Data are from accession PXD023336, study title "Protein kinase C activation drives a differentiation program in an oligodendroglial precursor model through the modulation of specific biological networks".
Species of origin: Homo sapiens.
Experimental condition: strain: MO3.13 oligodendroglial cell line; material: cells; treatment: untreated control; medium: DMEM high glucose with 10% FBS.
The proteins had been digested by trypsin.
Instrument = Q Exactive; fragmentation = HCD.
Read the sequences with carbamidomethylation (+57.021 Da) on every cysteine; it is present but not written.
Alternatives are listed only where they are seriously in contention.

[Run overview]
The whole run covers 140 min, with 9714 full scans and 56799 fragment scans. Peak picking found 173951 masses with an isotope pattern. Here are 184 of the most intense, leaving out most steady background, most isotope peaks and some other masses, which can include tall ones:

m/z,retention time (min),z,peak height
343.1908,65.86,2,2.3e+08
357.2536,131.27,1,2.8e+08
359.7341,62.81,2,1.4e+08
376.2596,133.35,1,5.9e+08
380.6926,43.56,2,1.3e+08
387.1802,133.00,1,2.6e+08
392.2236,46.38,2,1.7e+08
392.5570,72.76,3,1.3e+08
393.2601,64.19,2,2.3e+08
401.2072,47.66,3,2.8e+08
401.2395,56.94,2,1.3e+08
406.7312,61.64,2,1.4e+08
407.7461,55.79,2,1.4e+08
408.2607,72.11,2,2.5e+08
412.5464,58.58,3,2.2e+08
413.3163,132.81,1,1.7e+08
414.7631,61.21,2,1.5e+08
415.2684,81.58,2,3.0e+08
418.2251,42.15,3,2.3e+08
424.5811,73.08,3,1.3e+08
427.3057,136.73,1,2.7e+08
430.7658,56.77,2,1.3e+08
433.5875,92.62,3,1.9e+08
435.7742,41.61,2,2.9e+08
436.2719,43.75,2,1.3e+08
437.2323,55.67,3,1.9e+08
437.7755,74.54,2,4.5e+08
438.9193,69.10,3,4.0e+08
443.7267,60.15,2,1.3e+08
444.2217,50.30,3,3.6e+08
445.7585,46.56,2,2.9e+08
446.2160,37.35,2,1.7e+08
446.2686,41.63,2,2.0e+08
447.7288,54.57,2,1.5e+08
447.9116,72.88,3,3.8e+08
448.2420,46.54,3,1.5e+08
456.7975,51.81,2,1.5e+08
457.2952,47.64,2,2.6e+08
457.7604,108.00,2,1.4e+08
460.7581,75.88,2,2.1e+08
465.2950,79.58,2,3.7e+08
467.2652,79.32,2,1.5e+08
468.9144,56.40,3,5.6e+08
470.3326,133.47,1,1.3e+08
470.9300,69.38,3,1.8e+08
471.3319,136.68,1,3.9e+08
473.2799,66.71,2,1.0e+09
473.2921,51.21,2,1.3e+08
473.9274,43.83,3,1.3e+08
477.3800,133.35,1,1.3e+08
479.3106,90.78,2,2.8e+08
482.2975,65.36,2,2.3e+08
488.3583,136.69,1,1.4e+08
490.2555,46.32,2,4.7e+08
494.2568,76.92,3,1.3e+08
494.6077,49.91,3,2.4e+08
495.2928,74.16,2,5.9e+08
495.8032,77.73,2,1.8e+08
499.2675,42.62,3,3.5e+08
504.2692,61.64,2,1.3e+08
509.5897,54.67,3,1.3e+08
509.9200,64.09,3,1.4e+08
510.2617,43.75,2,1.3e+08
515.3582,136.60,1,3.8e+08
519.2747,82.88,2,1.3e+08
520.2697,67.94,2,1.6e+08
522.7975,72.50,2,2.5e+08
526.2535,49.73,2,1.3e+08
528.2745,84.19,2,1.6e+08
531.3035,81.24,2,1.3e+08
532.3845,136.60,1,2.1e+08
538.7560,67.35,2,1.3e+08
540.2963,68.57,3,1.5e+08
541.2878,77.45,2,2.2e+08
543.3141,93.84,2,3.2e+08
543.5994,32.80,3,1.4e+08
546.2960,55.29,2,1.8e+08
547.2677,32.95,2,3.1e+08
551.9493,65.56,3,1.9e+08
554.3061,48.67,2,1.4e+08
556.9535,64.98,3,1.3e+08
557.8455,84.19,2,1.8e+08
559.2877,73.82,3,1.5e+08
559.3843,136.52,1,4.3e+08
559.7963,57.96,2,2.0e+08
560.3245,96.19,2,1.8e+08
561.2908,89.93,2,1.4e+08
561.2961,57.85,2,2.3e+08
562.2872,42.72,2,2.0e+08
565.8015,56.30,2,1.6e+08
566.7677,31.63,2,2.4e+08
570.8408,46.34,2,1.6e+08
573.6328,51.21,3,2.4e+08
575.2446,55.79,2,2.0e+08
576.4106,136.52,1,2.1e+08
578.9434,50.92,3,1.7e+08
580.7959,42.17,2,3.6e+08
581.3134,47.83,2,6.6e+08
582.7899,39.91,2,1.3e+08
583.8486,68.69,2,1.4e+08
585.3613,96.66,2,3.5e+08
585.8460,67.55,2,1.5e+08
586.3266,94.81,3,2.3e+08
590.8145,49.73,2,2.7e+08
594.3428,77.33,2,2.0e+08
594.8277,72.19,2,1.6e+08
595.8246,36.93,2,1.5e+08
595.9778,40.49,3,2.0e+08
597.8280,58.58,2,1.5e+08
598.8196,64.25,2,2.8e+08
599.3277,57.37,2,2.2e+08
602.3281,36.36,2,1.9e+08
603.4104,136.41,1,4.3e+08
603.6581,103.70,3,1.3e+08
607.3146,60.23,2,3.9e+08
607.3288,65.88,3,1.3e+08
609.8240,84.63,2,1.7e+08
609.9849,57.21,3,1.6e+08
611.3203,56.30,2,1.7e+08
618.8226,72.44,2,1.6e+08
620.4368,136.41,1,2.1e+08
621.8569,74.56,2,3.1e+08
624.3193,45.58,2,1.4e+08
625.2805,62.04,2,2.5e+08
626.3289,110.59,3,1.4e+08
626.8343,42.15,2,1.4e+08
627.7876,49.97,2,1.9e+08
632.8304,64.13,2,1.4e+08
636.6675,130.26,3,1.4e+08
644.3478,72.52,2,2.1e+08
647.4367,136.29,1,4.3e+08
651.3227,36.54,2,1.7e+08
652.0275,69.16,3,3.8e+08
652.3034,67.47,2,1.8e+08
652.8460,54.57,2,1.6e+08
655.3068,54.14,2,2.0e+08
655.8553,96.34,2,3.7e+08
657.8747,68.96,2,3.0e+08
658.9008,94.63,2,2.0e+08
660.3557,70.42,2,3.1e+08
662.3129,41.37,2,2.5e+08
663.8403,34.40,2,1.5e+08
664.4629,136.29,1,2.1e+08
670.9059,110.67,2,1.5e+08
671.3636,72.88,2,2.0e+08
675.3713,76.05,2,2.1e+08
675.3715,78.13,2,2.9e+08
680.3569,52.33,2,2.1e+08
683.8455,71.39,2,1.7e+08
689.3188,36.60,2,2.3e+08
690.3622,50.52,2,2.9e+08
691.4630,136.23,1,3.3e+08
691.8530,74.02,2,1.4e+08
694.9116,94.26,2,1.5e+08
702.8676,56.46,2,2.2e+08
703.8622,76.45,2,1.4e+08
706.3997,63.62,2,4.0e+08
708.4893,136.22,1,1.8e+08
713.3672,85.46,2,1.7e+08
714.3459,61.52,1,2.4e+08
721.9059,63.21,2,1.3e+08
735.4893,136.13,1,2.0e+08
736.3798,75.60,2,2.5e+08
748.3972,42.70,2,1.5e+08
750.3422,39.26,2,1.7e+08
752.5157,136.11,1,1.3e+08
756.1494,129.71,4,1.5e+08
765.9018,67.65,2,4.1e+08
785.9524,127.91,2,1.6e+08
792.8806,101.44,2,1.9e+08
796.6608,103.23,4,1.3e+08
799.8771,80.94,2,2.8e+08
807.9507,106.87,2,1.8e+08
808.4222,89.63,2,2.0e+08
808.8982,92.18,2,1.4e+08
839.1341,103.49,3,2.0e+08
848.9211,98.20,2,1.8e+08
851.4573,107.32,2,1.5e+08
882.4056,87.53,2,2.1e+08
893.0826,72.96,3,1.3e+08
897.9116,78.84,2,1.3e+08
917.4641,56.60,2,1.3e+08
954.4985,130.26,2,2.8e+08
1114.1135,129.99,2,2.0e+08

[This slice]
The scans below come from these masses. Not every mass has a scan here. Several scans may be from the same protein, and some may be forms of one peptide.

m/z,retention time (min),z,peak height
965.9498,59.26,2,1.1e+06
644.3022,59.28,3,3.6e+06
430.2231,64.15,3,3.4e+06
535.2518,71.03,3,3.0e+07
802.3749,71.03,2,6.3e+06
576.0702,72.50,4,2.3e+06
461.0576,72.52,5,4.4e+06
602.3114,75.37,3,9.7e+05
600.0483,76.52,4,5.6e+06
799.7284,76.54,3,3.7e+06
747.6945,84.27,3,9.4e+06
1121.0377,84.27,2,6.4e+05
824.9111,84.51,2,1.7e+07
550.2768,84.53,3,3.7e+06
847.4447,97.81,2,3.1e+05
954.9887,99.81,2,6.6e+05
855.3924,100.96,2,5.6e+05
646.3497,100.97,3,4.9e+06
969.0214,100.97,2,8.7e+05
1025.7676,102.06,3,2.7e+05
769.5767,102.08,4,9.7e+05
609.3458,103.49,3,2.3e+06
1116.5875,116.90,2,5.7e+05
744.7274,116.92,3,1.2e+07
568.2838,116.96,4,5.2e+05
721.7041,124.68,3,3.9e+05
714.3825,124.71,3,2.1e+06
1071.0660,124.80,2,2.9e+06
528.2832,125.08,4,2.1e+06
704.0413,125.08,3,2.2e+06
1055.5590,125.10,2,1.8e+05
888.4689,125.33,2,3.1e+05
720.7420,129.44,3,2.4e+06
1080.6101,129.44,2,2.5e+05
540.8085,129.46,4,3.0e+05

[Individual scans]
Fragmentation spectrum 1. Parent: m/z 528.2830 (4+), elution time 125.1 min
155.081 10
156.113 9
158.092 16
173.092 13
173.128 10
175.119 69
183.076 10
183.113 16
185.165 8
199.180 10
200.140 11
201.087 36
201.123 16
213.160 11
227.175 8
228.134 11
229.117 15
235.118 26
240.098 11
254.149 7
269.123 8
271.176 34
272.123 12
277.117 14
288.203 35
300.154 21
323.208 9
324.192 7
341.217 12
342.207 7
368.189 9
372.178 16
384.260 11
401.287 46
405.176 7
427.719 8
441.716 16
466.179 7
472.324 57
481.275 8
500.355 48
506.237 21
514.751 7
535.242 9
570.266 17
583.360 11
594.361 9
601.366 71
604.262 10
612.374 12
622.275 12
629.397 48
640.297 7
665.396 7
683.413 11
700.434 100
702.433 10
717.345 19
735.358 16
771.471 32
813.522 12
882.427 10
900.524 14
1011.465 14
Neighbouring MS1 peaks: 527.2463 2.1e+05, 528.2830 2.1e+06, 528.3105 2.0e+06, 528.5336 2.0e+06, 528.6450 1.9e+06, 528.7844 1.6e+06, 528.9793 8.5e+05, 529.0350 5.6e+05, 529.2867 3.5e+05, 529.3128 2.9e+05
Proposed sequence: PHHYSIFEQASIVEALLR
Probability correct: 0.99
Fragment ions: y1-NH3 158.092 | internal EA-CO 173.092 | internal SI-CO 173.128 | y1 175.119 | internal EA-H2O 183.076 | internal SI-H2O 183.113 | internal IV-CO 185.165 | internal LL-CO 199.180 | internal EA 201.087 | internal SI 201.123 | internal IV 213.160 | internal LL 227.175 | internal VE 229.117 | b2 235.118 | y2-NH3 271.176 | internal FE 277.117 | y2 288.203 | internal VEA 300.154 | y6-NH3^2+ 342.207 | b3 372.178 | y3-NH3 384.260 | y3 401.287 | internal FEQ 405.176 | b7^2+ 441.716 | y4 472.324 | b8^2+ 506.237 | b4 535.242 | b9^2+ 570.266 | y5-H2O 583.360 | y5 601.366 | b5-H2O 604.262 | b5 622.275 | b11-H2O^2+ 640.297 | y6-NH3 683.413 | y6 700.434 | b6-H2O 717.345 | b6 735.358 | y7 813.522 | b7 882.427 | b8 1011.465

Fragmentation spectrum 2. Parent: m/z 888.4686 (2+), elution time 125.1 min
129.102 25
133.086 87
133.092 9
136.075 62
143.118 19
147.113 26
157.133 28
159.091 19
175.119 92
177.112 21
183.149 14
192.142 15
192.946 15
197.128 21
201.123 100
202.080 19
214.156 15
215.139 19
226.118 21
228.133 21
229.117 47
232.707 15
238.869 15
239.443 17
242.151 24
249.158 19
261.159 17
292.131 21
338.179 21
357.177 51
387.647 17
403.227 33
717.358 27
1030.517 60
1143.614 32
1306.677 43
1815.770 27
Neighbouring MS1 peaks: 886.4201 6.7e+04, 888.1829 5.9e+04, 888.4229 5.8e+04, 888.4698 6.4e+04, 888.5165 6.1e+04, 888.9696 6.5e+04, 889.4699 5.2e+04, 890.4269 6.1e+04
Proposed sequence: DLQLYLSNLANQIDR
Probability correct: 0.99
Fragment ions: imm. Y 136.075 | y1 175.119 | a2 201.123 | internal SN 202.080 | internal LQ-CO 214.156 | internal NL 228.133 | b2 229.117 | internal LQ 242.151 | b3 357.177 | y3 403.227 | y9 1030.517 | y10 1143.614 | y11 1306.677

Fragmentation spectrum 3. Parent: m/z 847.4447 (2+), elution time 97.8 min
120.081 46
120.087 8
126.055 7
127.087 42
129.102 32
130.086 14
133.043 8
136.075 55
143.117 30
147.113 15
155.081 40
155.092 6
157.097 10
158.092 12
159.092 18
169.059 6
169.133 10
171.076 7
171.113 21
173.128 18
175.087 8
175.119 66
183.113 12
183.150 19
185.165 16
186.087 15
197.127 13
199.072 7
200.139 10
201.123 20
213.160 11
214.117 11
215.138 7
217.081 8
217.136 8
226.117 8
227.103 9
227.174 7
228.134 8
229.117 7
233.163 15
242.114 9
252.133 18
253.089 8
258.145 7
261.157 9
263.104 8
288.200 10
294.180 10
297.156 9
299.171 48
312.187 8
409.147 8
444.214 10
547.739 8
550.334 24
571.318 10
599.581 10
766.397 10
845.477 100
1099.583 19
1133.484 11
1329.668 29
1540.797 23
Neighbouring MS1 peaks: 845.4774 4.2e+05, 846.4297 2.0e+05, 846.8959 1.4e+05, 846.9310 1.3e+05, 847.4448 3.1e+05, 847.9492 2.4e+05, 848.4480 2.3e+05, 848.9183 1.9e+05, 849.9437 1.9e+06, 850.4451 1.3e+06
Proposed sequence: GPPITEAYVTDVLYR
Probability correct: 0.99
Fragment ions: a2 127.087 | imm. Y 136.075 | b2 155.081 | y1-NH3 158.092 | y1 175.119 | b3 252.133 | y4 550.334 | y9 1099.583 | y11 1329.668

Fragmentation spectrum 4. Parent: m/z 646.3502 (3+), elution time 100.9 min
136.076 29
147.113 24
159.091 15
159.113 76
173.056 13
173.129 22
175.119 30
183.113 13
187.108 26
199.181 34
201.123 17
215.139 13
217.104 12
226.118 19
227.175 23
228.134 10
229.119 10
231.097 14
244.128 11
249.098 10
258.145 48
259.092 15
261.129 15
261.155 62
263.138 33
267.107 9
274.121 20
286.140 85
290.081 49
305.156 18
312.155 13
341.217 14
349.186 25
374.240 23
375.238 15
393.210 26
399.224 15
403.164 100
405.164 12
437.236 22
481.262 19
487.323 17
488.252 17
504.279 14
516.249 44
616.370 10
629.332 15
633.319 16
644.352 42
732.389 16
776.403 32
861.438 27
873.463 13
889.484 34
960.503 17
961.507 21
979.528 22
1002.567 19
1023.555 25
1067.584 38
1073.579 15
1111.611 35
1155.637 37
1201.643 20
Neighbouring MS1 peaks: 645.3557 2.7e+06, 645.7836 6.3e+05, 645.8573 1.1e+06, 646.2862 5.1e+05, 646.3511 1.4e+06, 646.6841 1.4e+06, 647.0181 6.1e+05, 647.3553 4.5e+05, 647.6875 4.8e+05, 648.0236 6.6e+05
Proposed sequence: SVAVLEHQLVEVEETVR
Probability correct: 0.99
Fragment ions: a2 159.113 | y1 175.119 | b2 187.108 | y4-NH3^2+ 244.128 | b3 258.145 | internal QLV 341.217 | y3 375.238 | y4 504.279 | y5 633.319 | b12-NH3^2+ 644.352 | y6 732.389 | y7 861.438 | b16-NH3^2+ 873.463 | y8 960.503 | y9 1073.579 | y10 1201.643

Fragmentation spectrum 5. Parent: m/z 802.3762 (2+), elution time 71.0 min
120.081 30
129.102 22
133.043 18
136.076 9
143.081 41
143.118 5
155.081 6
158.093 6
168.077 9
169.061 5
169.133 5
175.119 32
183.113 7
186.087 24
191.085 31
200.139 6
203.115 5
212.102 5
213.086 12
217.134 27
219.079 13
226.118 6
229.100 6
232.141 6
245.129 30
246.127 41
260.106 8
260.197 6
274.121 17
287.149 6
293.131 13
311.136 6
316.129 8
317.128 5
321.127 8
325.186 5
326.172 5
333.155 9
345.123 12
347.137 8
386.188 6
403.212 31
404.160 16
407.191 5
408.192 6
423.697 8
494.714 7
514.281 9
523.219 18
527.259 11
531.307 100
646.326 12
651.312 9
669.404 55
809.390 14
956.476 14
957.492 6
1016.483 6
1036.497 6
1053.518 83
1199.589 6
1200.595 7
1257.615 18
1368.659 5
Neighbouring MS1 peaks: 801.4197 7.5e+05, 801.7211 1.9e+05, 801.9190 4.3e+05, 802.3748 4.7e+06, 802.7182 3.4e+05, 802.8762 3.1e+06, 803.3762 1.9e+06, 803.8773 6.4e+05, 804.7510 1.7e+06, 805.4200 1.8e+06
Proposed sequence: SMQGFPFYDKPMR
Probability correct: 0.99
Fragment ions: imm. F 120.081 | imm. Y 136.076 | y1-NH3 158.093 | y1 175.119 | internal QG 186.087 | a2 191.085 | internal FP-CO 217.134 | b2 219.079 | internal PM 229.100 | internal FP 245.129 | internal MQ 260.106 | internal FY 311.136 | internal MQG 317.128 | internal QGF 333.155 | b3 347.137 | y3-NH3 386.188 | y3 403.212 | b4 404.160 | internal YDK 407.191 | internal PFY 408.192 | y4-NH3 514.281 | internal PFYD 523.219 | y8^2+ 527.259 | y4 531.307 | y5 646.326 | internal PFYDK 651.312 | y6 809.390 | y7 956.476 | y8-NH3 1036.497 | y8 1053.518 | y9 1200.595 | y10 1257.615 | y11-NH3 1368.659

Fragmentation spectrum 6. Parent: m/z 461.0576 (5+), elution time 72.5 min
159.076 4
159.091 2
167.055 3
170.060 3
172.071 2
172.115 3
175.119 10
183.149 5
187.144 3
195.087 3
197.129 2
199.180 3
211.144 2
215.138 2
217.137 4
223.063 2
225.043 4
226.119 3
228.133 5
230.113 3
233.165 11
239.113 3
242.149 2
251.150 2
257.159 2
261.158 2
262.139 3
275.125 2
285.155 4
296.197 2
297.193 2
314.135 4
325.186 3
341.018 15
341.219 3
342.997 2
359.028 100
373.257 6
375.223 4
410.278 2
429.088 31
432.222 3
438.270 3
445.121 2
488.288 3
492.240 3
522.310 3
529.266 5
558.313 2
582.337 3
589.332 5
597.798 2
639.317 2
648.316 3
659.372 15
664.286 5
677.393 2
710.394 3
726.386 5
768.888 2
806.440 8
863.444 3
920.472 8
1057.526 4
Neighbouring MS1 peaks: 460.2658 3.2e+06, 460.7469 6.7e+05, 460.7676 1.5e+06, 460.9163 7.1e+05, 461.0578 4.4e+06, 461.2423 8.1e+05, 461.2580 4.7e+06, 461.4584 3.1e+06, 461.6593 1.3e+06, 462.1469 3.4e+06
Proposed sequence: AGVLPLLTGAITHHGHHTDVVR
Probability correct: 0.99
Fragment ions: y1 175.119 | b3 228.133 | y2-NH3 257.159 | b4 341.219 | y3 373.257 | a5 410.278 | y7^2+ 432.222 | b5 438.270 | y4 488.288 | y9^2+ 529.266 | y5 589.332 | y10^2+ 597.798 | y11-H2O^2+ 639.317 | y11^2+ 648.316 | y6 726.386 | y14^2+ 768.888 | y7 863.444 | y8 920.472 | y9 1057.526

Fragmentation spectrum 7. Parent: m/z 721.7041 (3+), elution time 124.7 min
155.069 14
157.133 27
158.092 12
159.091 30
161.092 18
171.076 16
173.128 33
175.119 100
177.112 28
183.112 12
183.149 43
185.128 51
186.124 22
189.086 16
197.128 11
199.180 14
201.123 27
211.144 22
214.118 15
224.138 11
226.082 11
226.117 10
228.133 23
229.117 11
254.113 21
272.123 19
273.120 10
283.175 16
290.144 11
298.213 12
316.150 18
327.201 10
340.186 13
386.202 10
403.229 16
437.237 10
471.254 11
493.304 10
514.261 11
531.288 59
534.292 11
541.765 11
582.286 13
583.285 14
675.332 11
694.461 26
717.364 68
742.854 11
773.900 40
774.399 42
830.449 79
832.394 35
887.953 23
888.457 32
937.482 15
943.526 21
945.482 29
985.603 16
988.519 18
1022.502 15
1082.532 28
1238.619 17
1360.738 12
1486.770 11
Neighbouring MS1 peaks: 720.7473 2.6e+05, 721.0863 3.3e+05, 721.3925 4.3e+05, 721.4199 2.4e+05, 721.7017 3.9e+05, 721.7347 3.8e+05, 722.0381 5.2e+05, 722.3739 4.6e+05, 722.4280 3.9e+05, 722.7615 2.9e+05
Proposed sequence: TSTVDLPIENQLLWQIDR, carrying a sodium ion in place of a proton (+21.982 Da) at an undetermined site
Probability correct: 0.90
Fragment ions: y1-NH3 158.092 | imm. W 159.091 | a2 161.092 | b2-H2O 171.076 | internal TV-CO 173.128 | y1 175.119 | internal TV-H2O 183.112 | internal LP-CO 183.149 | b2 189.086 | internal TV 201.123 | internal LP 211.144 | internal DL 229.117 | b3-H2O 272.123 | y2-NH3 273.120 | y2 290.144 | internal TVD 316.150 | y3-NH3 386.202 | y3 403.229 | y4-NH3 514.261 | y4 531.288 | y5 717.364 | y12^2+ 773.900 | y12^2+ iso1 774.399 | y6 830.449 | y14^2+ 887.953 | y14^2+ iso1 888.457 | y15^2+ 937.482 | y7 943.526

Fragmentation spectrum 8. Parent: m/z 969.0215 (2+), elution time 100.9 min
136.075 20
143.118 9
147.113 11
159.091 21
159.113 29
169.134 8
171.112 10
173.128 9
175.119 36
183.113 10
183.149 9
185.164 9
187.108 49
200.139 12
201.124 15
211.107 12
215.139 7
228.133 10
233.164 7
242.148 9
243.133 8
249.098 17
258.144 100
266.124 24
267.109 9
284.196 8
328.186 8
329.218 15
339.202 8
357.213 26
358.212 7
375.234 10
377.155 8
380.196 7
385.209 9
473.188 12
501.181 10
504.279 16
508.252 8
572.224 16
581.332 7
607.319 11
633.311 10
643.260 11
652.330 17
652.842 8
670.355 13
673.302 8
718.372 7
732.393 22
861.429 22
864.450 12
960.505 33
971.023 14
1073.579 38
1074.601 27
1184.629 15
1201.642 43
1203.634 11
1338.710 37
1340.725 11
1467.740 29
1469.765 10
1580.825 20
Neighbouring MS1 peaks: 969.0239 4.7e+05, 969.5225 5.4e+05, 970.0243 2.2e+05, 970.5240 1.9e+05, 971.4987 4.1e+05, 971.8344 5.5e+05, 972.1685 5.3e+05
The same neutral mass as scan 4, at another charge and at about the same time. Recurring here: scan 4's y1, y3, y4, y6, y7, y8, y9 and y10.
Proposed sequence: SVAVLEHQLVEVEETVR
Probability correct: 0.99
Fragment ions: internal VA-CO 143.118 | a2 159.113 | internal VA 171.112 | internal TV-CO 173.128 | y1 175.119 | internal TV-H2O 183.113 | b2 187.108 | internal TV 201.124 | internal LE-CO 215.139 | internal QL 242.148 | internal LE 243.133 | internal EH-H2O 249.098 | b3 258.144 | internal HQ 266.124 | internal EH 267.109 | internal AVL 284.196 | internal VEV 328.186 | a4 329.218 | b4-H2O 339.202 | b4 357.213 | y3-NH3 358.212 | y3 375.234 | internal LEH 380.196 | y4 504.279 | internal LEHQ 508.252 | b6-H2O 581.332 | y6 732.393 | y7 861.429 | b8 864.450 | y8 960.505 | y9 1073.579 | y10 1201.642 | y11 1338.710 | y12 1467.740 | y13 1580.825

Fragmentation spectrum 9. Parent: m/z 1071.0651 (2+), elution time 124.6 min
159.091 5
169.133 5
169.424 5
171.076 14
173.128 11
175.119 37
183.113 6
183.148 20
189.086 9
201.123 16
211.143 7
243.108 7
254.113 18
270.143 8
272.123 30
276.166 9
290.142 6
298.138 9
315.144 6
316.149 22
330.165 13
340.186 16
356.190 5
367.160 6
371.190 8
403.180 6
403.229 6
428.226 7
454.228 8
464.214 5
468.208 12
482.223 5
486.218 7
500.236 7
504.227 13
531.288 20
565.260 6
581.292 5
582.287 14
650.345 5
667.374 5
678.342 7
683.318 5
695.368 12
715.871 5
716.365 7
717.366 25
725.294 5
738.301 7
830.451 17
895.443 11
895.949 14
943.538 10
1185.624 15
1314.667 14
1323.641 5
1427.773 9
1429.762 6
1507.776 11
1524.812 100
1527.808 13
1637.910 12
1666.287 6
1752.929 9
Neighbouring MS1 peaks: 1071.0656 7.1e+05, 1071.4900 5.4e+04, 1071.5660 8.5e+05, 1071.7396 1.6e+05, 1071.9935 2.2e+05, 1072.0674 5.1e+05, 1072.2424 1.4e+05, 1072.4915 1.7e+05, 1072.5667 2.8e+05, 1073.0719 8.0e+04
Against scan 7, the neutral mass is about 21.97 Da lighter. The peaks in common include that scan's b2, y1, y2, y3, y4, y5, y6 and y7.
Proposed sequence: TSTVDLPIENQLLWQIDR
Probability correct: 0.99
Fragment ions: imm. W 159.091 | b2-H2O 171.076 | internal TV-CO 173.128 | y1 175.119 | internal TV-H2O 183.113 | internal LP-CO 183.148 | b2 189.086 | internal TV 201.123 | internal LP 211.143 | internal NQ 243.108 | b3-H2O 272.123 | y2 290.142 | internal TVD-H2O 298.138 | internal WQ 315.144 | internal TVD 316.149 | internal PIE 340.186 | internal NQL 356.190 | b4-H2O 371.190 | internal STVD 403.180 | y3 403.229 | internal LWQ 428.226 | internal PIEN 454.228 | b5-H2O 486.218 | b5 504.227 | y4 531.288 | internal PIENQ 582.287 | internal PIENQL 695.368 | y5 717.366 | y6 830.451 | y7 943.538 | y9 1185.624 | y10 1314.667 | y11 1427.773 | y12-NH3 1507.776 | y12 1524.812 | y13 1637.910 | y14 1752.929

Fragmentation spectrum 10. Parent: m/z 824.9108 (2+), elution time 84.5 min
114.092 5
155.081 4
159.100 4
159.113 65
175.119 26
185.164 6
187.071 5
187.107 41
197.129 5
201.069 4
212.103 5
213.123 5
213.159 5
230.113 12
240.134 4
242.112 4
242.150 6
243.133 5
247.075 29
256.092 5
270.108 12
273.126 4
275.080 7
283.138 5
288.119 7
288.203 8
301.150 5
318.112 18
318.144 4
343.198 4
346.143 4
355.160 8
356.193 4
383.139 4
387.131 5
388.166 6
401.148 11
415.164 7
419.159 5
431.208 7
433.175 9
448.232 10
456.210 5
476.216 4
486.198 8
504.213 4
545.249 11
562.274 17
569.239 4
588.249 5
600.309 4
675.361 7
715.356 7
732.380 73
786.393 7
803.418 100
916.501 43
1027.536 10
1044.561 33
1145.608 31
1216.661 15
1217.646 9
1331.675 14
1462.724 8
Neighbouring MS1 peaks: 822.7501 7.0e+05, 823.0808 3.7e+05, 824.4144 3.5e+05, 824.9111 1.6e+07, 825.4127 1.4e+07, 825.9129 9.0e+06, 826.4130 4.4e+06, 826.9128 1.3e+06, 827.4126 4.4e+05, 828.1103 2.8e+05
Proposed sequence: SVMDATQIAGLNCLR
Probability correct: 0.99
Fragment ions: a2 159.113 | y1 175.119 | internal DA 187.071 | b2 187.107 | internal TQ-H2O 212.103 | internal TQ 230.113 | internal QI 242.150 | internal MD 247.075 | internal DAT-H2O 270.108 | internal NC 275.080 | internal ATQ-H2O 283.138 | internal DAT 288.119 | y2 288.203 | internal ATQ 301.150 | internal MDA 318.112 | b3 318.144 | internal TQI 343.198 | internal VMD 346.143 | internal AGLN 356.193 | internal LNC 388.166 | b4-H2O 415.164 | internal MDAT 419.159 | y3-NH3 431.208 | b4 433.175 | y3 448.232 | a5 476.216 | b5-H2O 486.198 | b5 504.213 | y4-NH3 545.249 | y4 562.274 | y11-NH3^2+ 600.309 | y5 675.361 | y6-NH3 715.356 | y6 732.380 | y7-NH3 786.393 | y7 803.418 | y8 916.501 | y9-NH3 1027.536 | y9 1044.561 | y10 1145.608 | y12 1331.675 | y13 1462.724

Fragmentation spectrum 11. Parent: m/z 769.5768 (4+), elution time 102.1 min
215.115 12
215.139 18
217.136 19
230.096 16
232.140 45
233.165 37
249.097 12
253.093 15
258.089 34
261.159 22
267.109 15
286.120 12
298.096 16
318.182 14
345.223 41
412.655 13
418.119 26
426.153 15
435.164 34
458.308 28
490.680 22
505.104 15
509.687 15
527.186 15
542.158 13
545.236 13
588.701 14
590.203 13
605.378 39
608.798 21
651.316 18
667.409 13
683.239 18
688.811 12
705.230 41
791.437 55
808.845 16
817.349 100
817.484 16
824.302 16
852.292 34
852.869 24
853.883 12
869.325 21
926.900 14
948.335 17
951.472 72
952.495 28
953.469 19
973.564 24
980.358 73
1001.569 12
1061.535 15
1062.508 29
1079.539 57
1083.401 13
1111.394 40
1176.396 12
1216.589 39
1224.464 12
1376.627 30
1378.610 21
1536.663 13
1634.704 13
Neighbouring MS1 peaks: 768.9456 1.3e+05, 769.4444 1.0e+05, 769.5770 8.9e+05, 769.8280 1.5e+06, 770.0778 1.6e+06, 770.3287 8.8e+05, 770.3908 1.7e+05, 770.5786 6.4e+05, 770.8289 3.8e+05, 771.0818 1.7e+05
Proposed sequence: YCEHDFQMLFAPCCHQCGEFIIGR
Probability correct: 0.99
Fragment ions: y2-NH3 215.115 | internal PC-CO 230.096 | y2 232.140 | internal LF-CO 233.165 | internal EH-H2O 249.097 | internal HD 253.093 | internal PC 258.089 | internal LF 261.159 | internal EH 267.109 | internal CH 298.096 | y3 345.223 | internal PCC 418.119 | internal CHQ 426.153 | y4 458.308 | b7^2+ 490.680 | y13^3+ 545.236 | b4 590.203 | y5 605.378 | y10^2+ 608.798 | internal PCCHQ 683.239 | y11^2+ 688.811 | b5 705.230 | y7 791.437 | y13-NH3^2+ 808.845 | y13^2+ 817.349 | b19^3+ 824.302 | b6 852.292 | y14^2+ 852.869 | y8 951.472 | b7 980.358 | y9-H2O 1061.535 | y9-NH3 1062.508 | y9 1079.539 | a8 1083.401 | b8 1111.394 | y10 1216.589 | b9 1224.464 | y11 1376.627 | y12 1536.663

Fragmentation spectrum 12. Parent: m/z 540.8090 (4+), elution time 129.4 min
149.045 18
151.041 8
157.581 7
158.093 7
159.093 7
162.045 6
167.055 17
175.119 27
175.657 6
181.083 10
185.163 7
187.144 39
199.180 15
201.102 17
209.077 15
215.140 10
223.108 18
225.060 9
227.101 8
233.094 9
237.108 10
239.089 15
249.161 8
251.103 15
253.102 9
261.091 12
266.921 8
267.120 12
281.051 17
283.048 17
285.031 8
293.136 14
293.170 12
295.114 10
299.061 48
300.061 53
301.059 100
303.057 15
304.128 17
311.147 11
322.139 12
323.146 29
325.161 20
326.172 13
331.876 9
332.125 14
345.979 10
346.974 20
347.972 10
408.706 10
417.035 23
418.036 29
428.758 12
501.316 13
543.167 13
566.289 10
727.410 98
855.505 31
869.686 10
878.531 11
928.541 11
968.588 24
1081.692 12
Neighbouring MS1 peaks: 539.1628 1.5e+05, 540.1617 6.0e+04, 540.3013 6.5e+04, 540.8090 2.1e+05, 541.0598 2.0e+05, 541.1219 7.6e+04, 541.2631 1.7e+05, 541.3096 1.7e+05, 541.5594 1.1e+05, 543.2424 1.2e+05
Proposed sequence: TLMEALVASYLIKPEVQVR
Probability correct: 0.90
Fragment ions: y1-NH3 158.093 | y1 175.119 | a2 187.144 | b2 215.140 | internal ASY-H2O 304.128 | internal ASY 322.139 | internal PEV 326.172 | y4 501.316 | y6 727.410 | y7 855.505 | y8 968.588

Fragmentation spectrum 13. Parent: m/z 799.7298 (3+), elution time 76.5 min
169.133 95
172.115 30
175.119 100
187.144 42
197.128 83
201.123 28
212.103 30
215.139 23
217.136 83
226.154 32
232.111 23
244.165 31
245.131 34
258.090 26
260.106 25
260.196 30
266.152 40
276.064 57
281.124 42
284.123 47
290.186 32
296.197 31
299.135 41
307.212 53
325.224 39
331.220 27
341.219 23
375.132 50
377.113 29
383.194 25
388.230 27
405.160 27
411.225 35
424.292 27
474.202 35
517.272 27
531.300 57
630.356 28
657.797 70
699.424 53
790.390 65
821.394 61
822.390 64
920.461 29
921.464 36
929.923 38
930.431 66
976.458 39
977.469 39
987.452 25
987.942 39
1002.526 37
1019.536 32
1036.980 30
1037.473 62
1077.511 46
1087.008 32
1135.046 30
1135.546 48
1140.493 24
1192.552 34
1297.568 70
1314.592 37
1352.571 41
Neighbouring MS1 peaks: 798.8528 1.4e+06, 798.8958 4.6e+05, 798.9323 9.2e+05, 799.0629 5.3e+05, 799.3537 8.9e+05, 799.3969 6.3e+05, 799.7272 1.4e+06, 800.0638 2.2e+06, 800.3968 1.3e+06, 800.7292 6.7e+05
Proposed sequence: KPVVDCVVSVPCFYTDAERR
Probability correct: 0.90
Fragment ions: y1 175.119 | b2 226.154 | y4^2+ 266.152 | internal PVV 296.197 | b3-H2O 307.212 | b3 325.224 | y2 331.220 | internal VDC 375.132 | internal PVVD 411.225 | b4 424.292 | internal VVDC 474.202 | y4 531.300 | y10^2+ 657.797 | y15^2+ 929.923 | y15^2+ iso1 930.431 | y16^2+ 987.452 | y17^2+ 1036.980 | y17^2+ iso1 1037.473 | y18-H2O^2+ 1077.511 | y19^2+ 1135.046 | y19^2+ iso1 1135.546 | y10-NH3 1297.568 | y10 1314.592
Further peaks fit a co-eluting peptide: MLCDTWCIEAAAR, 2+, precursor 798.85. Ions: b2 245.131 | y4 388.230 | b3 405.160 | y5 517.272 | y6 630.356 | y7 790.390 | y11 1352.571

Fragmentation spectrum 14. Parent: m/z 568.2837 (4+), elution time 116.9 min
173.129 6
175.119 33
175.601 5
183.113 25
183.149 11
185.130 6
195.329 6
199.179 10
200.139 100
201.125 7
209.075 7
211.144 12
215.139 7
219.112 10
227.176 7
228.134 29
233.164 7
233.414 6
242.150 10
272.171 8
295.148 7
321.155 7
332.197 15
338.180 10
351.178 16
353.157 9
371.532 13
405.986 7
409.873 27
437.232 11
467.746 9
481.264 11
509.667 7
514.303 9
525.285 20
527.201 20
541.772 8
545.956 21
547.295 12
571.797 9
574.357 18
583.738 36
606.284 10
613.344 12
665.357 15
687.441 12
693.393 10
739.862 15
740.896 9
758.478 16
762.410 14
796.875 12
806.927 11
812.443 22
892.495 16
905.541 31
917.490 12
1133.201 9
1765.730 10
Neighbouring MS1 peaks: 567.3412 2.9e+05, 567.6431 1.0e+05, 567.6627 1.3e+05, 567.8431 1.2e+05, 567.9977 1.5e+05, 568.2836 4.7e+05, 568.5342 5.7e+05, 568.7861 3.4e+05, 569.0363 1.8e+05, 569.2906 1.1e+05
Proposed sequence: INLLSHDYGDIVAQELLYR and a calcium ion in place of two protons (+37.947 Da), position not fixed by the fragments
Probability correct: 0.40
Fragment ions: y1 175.119 | a2 200.139 | b2 228.134 | y2-NH3 321.155 | y2 338.180 | b10^2+ 583.738 | y15^3+ 606.284 | y5 693.393 | y13^2+ 796.875 | y7 892.495

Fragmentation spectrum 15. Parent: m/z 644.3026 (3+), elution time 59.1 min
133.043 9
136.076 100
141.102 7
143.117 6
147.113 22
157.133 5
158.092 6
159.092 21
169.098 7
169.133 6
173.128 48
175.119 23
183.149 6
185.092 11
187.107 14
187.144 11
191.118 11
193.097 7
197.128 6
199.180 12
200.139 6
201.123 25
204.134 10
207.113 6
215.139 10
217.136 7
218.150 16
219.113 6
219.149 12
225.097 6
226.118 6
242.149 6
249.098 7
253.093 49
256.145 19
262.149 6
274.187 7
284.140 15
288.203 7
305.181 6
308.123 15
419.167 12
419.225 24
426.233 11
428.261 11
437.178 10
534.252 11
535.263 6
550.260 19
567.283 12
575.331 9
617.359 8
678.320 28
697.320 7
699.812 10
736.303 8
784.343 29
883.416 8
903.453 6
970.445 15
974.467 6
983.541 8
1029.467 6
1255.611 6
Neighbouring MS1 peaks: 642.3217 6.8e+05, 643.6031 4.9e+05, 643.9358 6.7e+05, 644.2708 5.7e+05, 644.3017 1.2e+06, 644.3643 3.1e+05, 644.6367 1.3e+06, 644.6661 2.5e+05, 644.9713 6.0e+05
Proposed sequence: HDPSLQPWSVSYDGGSAK
Probability correct: 0.99
Fragment ions: imm. Y 136.076 | y1 147.113 | imm. W 159.092 | internal SV-H2O 169.098 | internal PS 185.092 | internal SV 187.107 | y2-H2O 200.139 | y2-NH3 201.123 | y2 218.150 | a2 225.097 | internal QP 226.118 | internal LQ 242.149 | b2 253.093 | internal PW-CO 256.145 | internal PW 284.140 | y3 305.181 | b4-H2O 419.167 | y5 419.225 | internal PSLQ 426.233 | b4 437.178 | y6 534.252 | b5 550.260 | b6 678.320 | y7 697.320 | y8 784.343 | y9 883.416 | y10 970.445

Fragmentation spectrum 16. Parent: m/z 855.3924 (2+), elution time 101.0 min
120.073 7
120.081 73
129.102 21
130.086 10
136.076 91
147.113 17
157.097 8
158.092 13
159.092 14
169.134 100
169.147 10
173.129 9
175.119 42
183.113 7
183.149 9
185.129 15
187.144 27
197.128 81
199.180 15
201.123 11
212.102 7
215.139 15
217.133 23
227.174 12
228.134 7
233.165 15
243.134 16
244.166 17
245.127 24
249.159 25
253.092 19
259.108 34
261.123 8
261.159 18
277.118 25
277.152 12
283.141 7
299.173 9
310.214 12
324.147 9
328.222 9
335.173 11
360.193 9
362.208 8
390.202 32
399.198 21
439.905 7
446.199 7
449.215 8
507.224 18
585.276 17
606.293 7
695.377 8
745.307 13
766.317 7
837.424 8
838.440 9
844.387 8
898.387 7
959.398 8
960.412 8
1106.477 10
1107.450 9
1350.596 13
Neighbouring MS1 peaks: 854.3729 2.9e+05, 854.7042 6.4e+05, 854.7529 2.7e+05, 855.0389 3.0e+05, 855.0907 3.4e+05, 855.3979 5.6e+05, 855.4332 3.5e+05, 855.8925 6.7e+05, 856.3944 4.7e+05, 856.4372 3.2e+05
Proposed sequence: PVYPFFDVCWHDK
Probability correct: 0.99
Fragment ions: imm. F 120.081 | y1-H2O 129.102 | y1-NH3 130.086 | imm. Y 136.076 | y1 147.113 | imm. W 159.092 | a2 169.134 | b2 197.128 | internal PF-CO 217.133 | internal PF 245.127 | internal HD 253.092 | internal YP 261.123 | internal WH 324.147 | b3 360.193 | y3 399.198 | internal PFFD 507.224 | y4 585.276 | internal PFFDV 606.293 | y5 745.307 | internal PFFDVC 766.317 | y6 844.387 | y7 959.398 | y8 1106.477 | y10 1350.596

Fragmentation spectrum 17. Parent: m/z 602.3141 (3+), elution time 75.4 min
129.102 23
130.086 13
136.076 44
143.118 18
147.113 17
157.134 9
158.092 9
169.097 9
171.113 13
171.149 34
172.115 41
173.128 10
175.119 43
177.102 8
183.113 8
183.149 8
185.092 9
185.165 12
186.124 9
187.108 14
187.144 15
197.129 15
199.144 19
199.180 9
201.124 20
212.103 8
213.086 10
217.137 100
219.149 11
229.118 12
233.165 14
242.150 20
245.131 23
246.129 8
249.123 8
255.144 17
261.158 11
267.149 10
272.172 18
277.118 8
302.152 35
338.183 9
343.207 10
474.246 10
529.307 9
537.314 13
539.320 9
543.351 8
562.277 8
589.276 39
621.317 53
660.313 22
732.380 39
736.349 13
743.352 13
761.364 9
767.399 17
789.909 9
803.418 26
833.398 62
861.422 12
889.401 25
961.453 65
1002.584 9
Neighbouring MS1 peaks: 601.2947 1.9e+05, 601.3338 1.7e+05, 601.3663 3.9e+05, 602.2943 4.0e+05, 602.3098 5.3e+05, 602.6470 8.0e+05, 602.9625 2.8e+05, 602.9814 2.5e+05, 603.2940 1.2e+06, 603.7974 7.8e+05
Relative to scan 10, this peptide measures about 156.11 Da heavier. The peaks in common include that scan's y1, y4, y6 and y7. Shifted by that mass: scan 10's b3 to 474.246 (b4 here), b4 to 589.276 (b5 here), b5 to 660.313 (b6 here).
Proposed sequence: RSVMDATQIAGLNCLR
Probability correct: 0.90
Fragment ions: y1-NH3 158.092 | y1 175.119 | b4-NH3^2+ 229.118 | internal IAG 242.150 | y5^2+ 338.183 | b3 343.207 | b4 474.246 | y4 562.277 | b5 589.276 | b6 660.313 | y6 732.380 | b7-H2O 743.352 | b7 761.364 | y7 803.418

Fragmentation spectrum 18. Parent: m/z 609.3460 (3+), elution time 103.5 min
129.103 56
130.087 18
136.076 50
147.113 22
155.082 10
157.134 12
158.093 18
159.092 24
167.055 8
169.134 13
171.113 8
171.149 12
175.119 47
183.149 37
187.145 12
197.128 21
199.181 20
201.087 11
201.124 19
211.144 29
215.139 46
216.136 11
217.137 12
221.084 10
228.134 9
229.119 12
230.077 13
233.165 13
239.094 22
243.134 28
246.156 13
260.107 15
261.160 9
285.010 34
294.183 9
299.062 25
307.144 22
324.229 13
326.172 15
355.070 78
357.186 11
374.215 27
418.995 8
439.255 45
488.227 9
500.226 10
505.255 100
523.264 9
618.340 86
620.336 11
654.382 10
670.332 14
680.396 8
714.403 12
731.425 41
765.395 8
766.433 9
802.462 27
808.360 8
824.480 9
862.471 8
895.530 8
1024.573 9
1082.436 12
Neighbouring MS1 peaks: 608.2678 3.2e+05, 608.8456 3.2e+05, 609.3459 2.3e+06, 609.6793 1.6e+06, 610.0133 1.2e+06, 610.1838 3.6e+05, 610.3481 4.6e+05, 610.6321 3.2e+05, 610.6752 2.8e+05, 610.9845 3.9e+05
Proposed sequence: SKPILDLGAEALIMQAR
Probability correct: 0.98
Fragment ions: y1-NH3 158.093 | y1 175.119 | b2 216.136 | y2 246.156 | internal PIL 324.229 | y3-NH3 357.186 | y3 374.215 | internal PILD 439.255 | y4-NH3 488.227 | y4 505.255 | y5 618.340 | b6 654.382 | y6-NH3 714.403 | y6 731.425 | y7 802.462 | b9 895.530 | b10 1024.573

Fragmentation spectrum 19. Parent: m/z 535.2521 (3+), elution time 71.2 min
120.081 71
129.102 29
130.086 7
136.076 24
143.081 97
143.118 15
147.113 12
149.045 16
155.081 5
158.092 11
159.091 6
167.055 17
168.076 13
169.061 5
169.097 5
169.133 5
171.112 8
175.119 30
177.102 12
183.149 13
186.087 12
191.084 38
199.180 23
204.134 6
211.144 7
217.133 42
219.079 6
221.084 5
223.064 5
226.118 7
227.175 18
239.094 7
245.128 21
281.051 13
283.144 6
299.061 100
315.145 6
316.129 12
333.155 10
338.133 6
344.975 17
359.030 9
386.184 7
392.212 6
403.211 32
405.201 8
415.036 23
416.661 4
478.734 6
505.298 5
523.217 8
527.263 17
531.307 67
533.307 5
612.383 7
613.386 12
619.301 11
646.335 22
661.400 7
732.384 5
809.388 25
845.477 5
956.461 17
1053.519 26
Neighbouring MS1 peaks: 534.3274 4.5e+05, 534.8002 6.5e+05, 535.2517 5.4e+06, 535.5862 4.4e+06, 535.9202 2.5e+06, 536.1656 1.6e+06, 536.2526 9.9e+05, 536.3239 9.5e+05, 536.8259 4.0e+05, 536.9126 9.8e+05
Same neutral mass as scan 5, at another charge and at about the same time. Recurring here: scan 5's y1, y3, y4, y5, y6, y7, y8 and y8^2+.
Proposed sequence: SMQGFPFYDKPMR
Probability correct: 0.99
Fragment ions: imm. F 120.081 | imm. Y 136.076 | y1-NH3 158.092 | y1 175.119 | a2 191.084 | b2 219.079 | internal QGF 333.155 | y3-NH3 386.184 | y3 403.211 | y6^2+ 405.201 | y7^2+ 478.734 | internal PFYD 523.217 | y8^2+ 527.263 | y4 531.307 | y5 646.335 | y6 809.388 | y7 956.461 | y8 1053.519

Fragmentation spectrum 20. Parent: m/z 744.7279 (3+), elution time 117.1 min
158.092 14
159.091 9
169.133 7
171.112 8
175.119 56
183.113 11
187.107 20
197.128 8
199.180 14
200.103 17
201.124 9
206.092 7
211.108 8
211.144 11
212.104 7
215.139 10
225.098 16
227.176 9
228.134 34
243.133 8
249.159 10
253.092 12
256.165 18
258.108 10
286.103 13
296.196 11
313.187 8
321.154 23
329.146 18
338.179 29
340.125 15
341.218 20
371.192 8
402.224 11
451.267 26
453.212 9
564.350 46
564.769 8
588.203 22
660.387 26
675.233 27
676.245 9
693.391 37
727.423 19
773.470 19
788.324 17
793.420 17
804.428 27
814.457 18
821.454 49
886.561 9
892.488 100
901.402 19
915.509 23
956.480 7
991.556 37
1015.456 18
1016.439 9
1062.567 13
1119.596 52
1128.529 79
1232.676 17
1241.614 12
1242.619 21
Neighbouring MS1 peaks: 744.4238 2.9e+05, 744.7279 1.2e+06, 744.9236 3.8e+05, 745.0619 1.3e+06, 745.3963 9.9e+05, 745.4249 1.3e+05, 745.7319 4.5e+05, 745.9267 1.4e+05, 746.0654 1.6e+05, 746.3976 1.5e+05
Proposed sequence: INLLSHDYGDIVAQELLYR
Probability correct: 0.99
Fragment ions: y1-NH3 158.092 | internal VA 171.112 | y1 175.119 | internal LS-H2O 183.113 | internal LL-CO 199.180 | internal AQ 200.103 | internal LS 201.124 | b2-NH3 211.108 | internal EL-CO 215.139 | internal SH 225.098 | internal LL 227.176 | b2 228.134 | internal EL 243.133 | internal HD 253.092 | internal QE 258.108 | y2-NH3 321.154 | internal AQE 329.146 | y2 338.179 | internal SHD 340.125 | b3 341.218 | internal QEL 371.192 | y6-H2O^2+ 402.224 | y3 451.267 | internal LSHD 453.212 | y4 564.350 | b10^2+ 564.769 | b6-H2O 660.387 | y5 693.391 | b7 793.420 | y6-NH3 804.428 | y6 821.454 | y7 892.488 | b8 956.480 | y8 991.556 | b10 1128.529 | b11 1241.614

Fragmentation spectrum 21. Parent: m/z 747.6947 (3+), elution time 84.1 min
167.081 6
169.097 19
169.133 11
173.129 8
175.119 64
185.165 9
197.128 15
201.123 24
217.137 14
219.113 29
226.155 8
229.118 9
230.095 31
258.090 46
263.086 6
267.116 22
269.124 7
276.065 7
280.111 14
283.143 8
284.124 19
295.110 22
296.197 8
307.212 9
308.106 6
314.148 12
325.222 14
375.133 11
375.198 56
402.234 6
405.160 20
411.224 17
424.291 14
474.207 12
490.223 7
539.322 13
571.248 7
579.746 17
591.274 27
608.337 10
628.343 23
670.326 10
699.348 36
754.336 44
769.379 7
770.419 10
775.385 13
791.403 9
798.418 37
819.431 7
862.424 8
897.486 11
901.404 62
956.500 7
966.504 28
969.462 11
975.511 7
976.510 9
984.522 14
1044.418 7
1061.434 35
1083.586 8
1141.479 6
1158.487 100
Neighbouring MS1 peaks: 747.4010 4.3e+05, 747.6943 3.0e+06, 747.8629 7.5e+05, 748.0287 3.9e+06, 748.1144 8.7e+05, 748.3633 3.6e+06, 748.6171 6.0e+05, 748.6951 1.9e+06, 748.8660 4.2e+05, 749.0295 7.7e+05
Compared with scan 13, the neutral mass is about 156.11 Da lighter. The peaks in common include that scan's b2, b3, b4 and y1. Moved by the same mass, divided by the ion's charge: scan 13's y4 to 375.198 (y3 here), y10 to 1158.487 (y9 here), y10^2+ to 579.746 (y9^2+ here).
Proposed sequence: KPVVDCVVSVPCFYTDAER
Probability correct: 0.99
Fragment ions: internal PV-CO 169.133 | y1 175.119 | internal PV 197.128 | b2 226.155 | internal PC-CO 230.095 | internal PC 258.090 | internal DC 276.065 | internal CF-CO 280.111 | internal PVV 296.197 | b3-H2O 307.212 | internal CF 308.106 | b3 325.222 | internal VDC 375.133 | y3 375.198 | internal PCF 405.160 | internal PVVD 411.224 | b4 424.291 | y4 490.223 | b5 539.322 | y9^2+ 579.746 | y5 591.274 | internal PVVDCV 670.326 | b6 699.348 | y6 754.336 | a7 770.419 | b7 798.418 | b8 897.486 | y7 901.404 | b9-H2O 966.504 | b17^2+ 969.462 | b9 984.522 | y8 1061.434 | b10 1083.586 | y9 1158.487

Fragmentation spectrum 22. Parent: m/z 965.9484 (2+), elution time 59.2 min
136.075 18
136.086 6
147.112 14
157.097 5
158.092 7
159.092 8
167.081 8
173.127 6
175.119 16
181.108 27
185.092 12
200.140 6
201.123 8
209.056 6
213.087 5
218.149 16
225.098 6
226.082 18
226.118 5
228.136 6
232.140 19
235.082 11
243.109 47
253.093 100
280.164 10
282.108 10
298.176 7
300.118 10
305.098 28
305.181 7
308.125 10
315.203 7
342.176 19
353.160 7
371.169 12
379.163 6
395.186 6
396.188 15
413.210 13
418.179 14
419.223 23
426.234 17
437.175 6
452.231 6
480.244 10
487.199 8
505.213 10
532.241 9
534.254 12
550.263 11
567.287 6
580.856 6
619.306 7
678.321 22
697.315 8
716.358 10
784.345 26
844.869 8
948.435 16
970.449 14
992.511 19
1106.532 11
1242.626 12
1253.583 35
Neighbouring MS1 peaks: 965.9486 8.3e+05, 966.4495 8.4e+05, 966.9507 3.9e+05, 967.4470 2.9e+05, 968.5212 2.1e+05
The same neutral mass as scan 15, in a different charge state and at about the same time. Shared peaks include scan 15's y1, y2, y3, y5, y6, y7, y8 and y10.
Proposed sequence: HDPSLQPWSVSYDGGSAK
Probability correct: 0.99
Fragment ions: imm. Y 136.075 | y1 147.112 | internal PS-CO 157.097 | imm. W 159.092 | internal PS-H2O 167.081 | internal PS 185.092 | y2-H2O 200.140 | y2-NH3 201.123 | internal DP 213.087 | y2 218.149 | a2 225.098 | internal QP 226.118 | b2-H2O 235.082 | b2 253.093 | internal PSL-H2O 280.164 | internal DPS-H2O 282.108 | internal PSL 298.176 | internal DPS 300.118 | y3 305.181 | internal PWS-H2O 353.160 | internal PWS 371.169 | y5 419.223 | internal PSLQ 426.234 | b4 437.175 | b5-H2O 532.241 | y6 534.254 | b5 550.263 | b6 678.321 | y7 697.315 | y8 784.345 | y10 970.449 | y12 1253.583

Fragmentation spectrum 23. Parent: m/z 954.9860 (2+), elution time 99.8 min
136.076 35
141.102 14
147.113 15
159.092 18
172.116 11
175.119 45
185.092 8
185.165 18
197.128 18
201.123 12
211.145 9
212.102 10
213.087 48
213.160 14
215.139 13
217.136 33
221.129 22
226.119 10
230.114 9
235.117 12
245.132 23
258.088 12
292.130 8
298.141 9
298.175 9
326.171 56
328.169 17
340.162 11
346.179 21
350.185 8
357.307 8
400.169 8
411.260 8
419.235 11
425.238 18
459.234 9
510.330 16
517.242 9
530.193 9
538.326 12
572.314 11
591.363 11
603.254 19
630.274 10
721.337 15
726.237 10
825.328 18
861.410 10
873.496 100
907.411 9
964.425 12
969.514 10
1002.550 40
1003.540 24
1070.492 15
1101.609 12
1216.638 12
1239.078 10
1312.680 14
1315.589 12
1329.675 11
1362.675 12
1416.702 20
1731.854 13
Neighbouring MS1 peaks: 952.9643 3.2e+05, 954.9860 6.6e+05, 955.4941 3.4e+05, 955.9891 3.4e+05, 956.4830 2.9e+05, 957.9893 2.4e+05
Proposed sequence: MLTFSNNVEPANGFLVR
Probability correct: 0.99
Fragment ions: y1 175.119 | a2 217.136 | b2 245.132 | internal EPA 298.141 | internal VEP 326.171 | b3-H2O 328.169 | internal PANG 340.162 | b3 346.179 | y5 591.363 | y8 873.496 | y9 1002.550 | y10 1101.609 | y12-NH3 1312.680 | y12 1329.675

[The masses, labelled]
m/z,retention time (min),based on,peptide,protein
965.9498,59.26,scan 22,HDPSLQPWSVSYDGGSAK,CA3
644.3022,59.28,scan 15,HDPSLQPWSVSYDGGSAK,CA3
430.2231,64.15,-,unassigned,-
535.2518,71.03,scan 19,SMQGFPFYDKPMR,SNRPA
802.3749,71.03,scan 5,SMQGFPFYDKPMR,SNRPA
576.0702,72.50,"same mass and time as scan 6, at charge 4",AGVLPLLTGAITHHGHHTDVVR,ARMC6
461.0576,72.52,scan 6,AGVLPLLTGAITHHGHHTDVVR,ARMC6
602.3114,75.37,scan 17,RSVMDATQIAGLNCLR,HSPA4
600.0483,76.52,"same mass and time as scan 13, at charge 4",KPVVDCVVSVPCFYTDAERR,HSPA4
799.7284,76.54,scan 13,KPVVDCVVSVPCFYTDAERR,HSPA4
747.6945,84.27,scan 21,KPVVDCVVSVPCFYTDAER,HSPA4
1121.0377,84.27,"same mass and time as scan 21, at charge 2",KPVVDCVVSVPCFYTDAER,HSPA4
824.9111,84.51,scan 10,SVMDATQIAGLNCLR,HSPA4
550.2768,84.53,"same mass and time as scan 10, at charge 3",SVMDATQIAGLNCLR,HSPA4
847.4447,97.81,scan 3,GPPITEAYVTDVLYR,SMG1
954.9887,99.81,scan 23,MLTFSNNVEPANGFLVR,NAV1
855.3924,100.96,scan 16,PVYPFFDVCWHDK,TRIM72
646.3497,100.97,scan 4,SVAVLEHQLVEVEETVR,TRIM72
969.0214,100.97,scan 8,SVAVLEHQLVEVEETVR,TRIM72
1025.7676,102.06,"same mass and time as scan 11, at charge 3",YCEHDFQMLFAPCCHQCGEFIIGR,LIMS1 (or a close relative)
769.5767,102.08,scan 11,YCEHDFQMLFAPCCHQCGEFIIGR,LIMS1 (or a close relative)
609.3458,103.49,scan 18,SKPILDLGAEALIMQAR,ARMC6
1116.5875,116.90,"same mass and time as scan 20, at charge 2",INLLSHDYGDIVAQELLYR,MEST
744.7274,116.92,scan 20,INLLSHDYGDIVAQELLYR,MEST
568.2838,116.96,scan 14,INLLSHDYGDIVAQELLYR with a calcium ion in place of two protons (+37.947 Da) (unlocalised) (only a guess),"MEST, if the peptide is right"
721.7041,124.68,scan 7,"TSTVDLPIENQLLWQIDR plus a sodium ion in place of a proton (+21.982 Da), site not determined",HSPA4
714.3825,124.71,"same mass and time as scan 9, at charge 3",TSTVDLPIENQLLWQIDR,HSPA4
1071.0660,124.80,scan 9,TSTVDLPIENQLLWQIDR,HSPA4
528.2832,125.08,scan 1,PHHYSIFEQASIVEALLR,MEST
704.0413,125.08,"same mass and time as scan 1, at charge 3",PHHYSIFEQASIVEALLR,MEST
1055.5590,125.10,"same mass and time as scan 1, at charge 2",PHHYSIFEQASIVEALLR,MEST
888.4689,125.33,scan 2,DLQLYLSNLANQIDR,NAV1
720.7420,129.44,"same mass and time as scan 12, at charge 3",TLMEALVASYLIKPEVQVR,ECPAS
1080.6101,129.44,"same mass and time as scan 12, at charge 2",TLMEALVASYLIKPEVQVR,ECPAS
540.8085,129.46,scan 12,TLMEALVASYLIKPEVQVR,ECPAS

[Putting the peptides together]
- Scans 1 and 20: 2 peptides of Mesoderm-specific transcript homolog protein (MEST, Q5EB52). These scans cover residues 115-132 and 141-159 of its 335 residues. Scan 14 may belong here too.
- Scans 2 and 23: 2 peptides of Neuron navigator 1 (NAV1, Q8NEY1). These scans cover residues 1600-1614 and 1676-1692 of its 1877 residues.
- Scans 4, 8 and 16: 2 peptides of Tripartite motif-containing protein 72 (TRIM72, Q6ZMU5). These scans cover residues 150-166 and 448-460 of its 477 residues.
- Scans 6 and 18: 2 peptides of Armadillo repeat-containing protein 6 (ARMC6, Q6NXE6). These scans cover residues 219-240 and 449-465 of its 501 residues.
- Scans 7, 9, 10, 13, 17 and 21: 5 peptides of Heat shock 70 kDa protein 4 (HSPA4, P34932). These scans cover residues 135-169 and 574-591 of its 840 residues.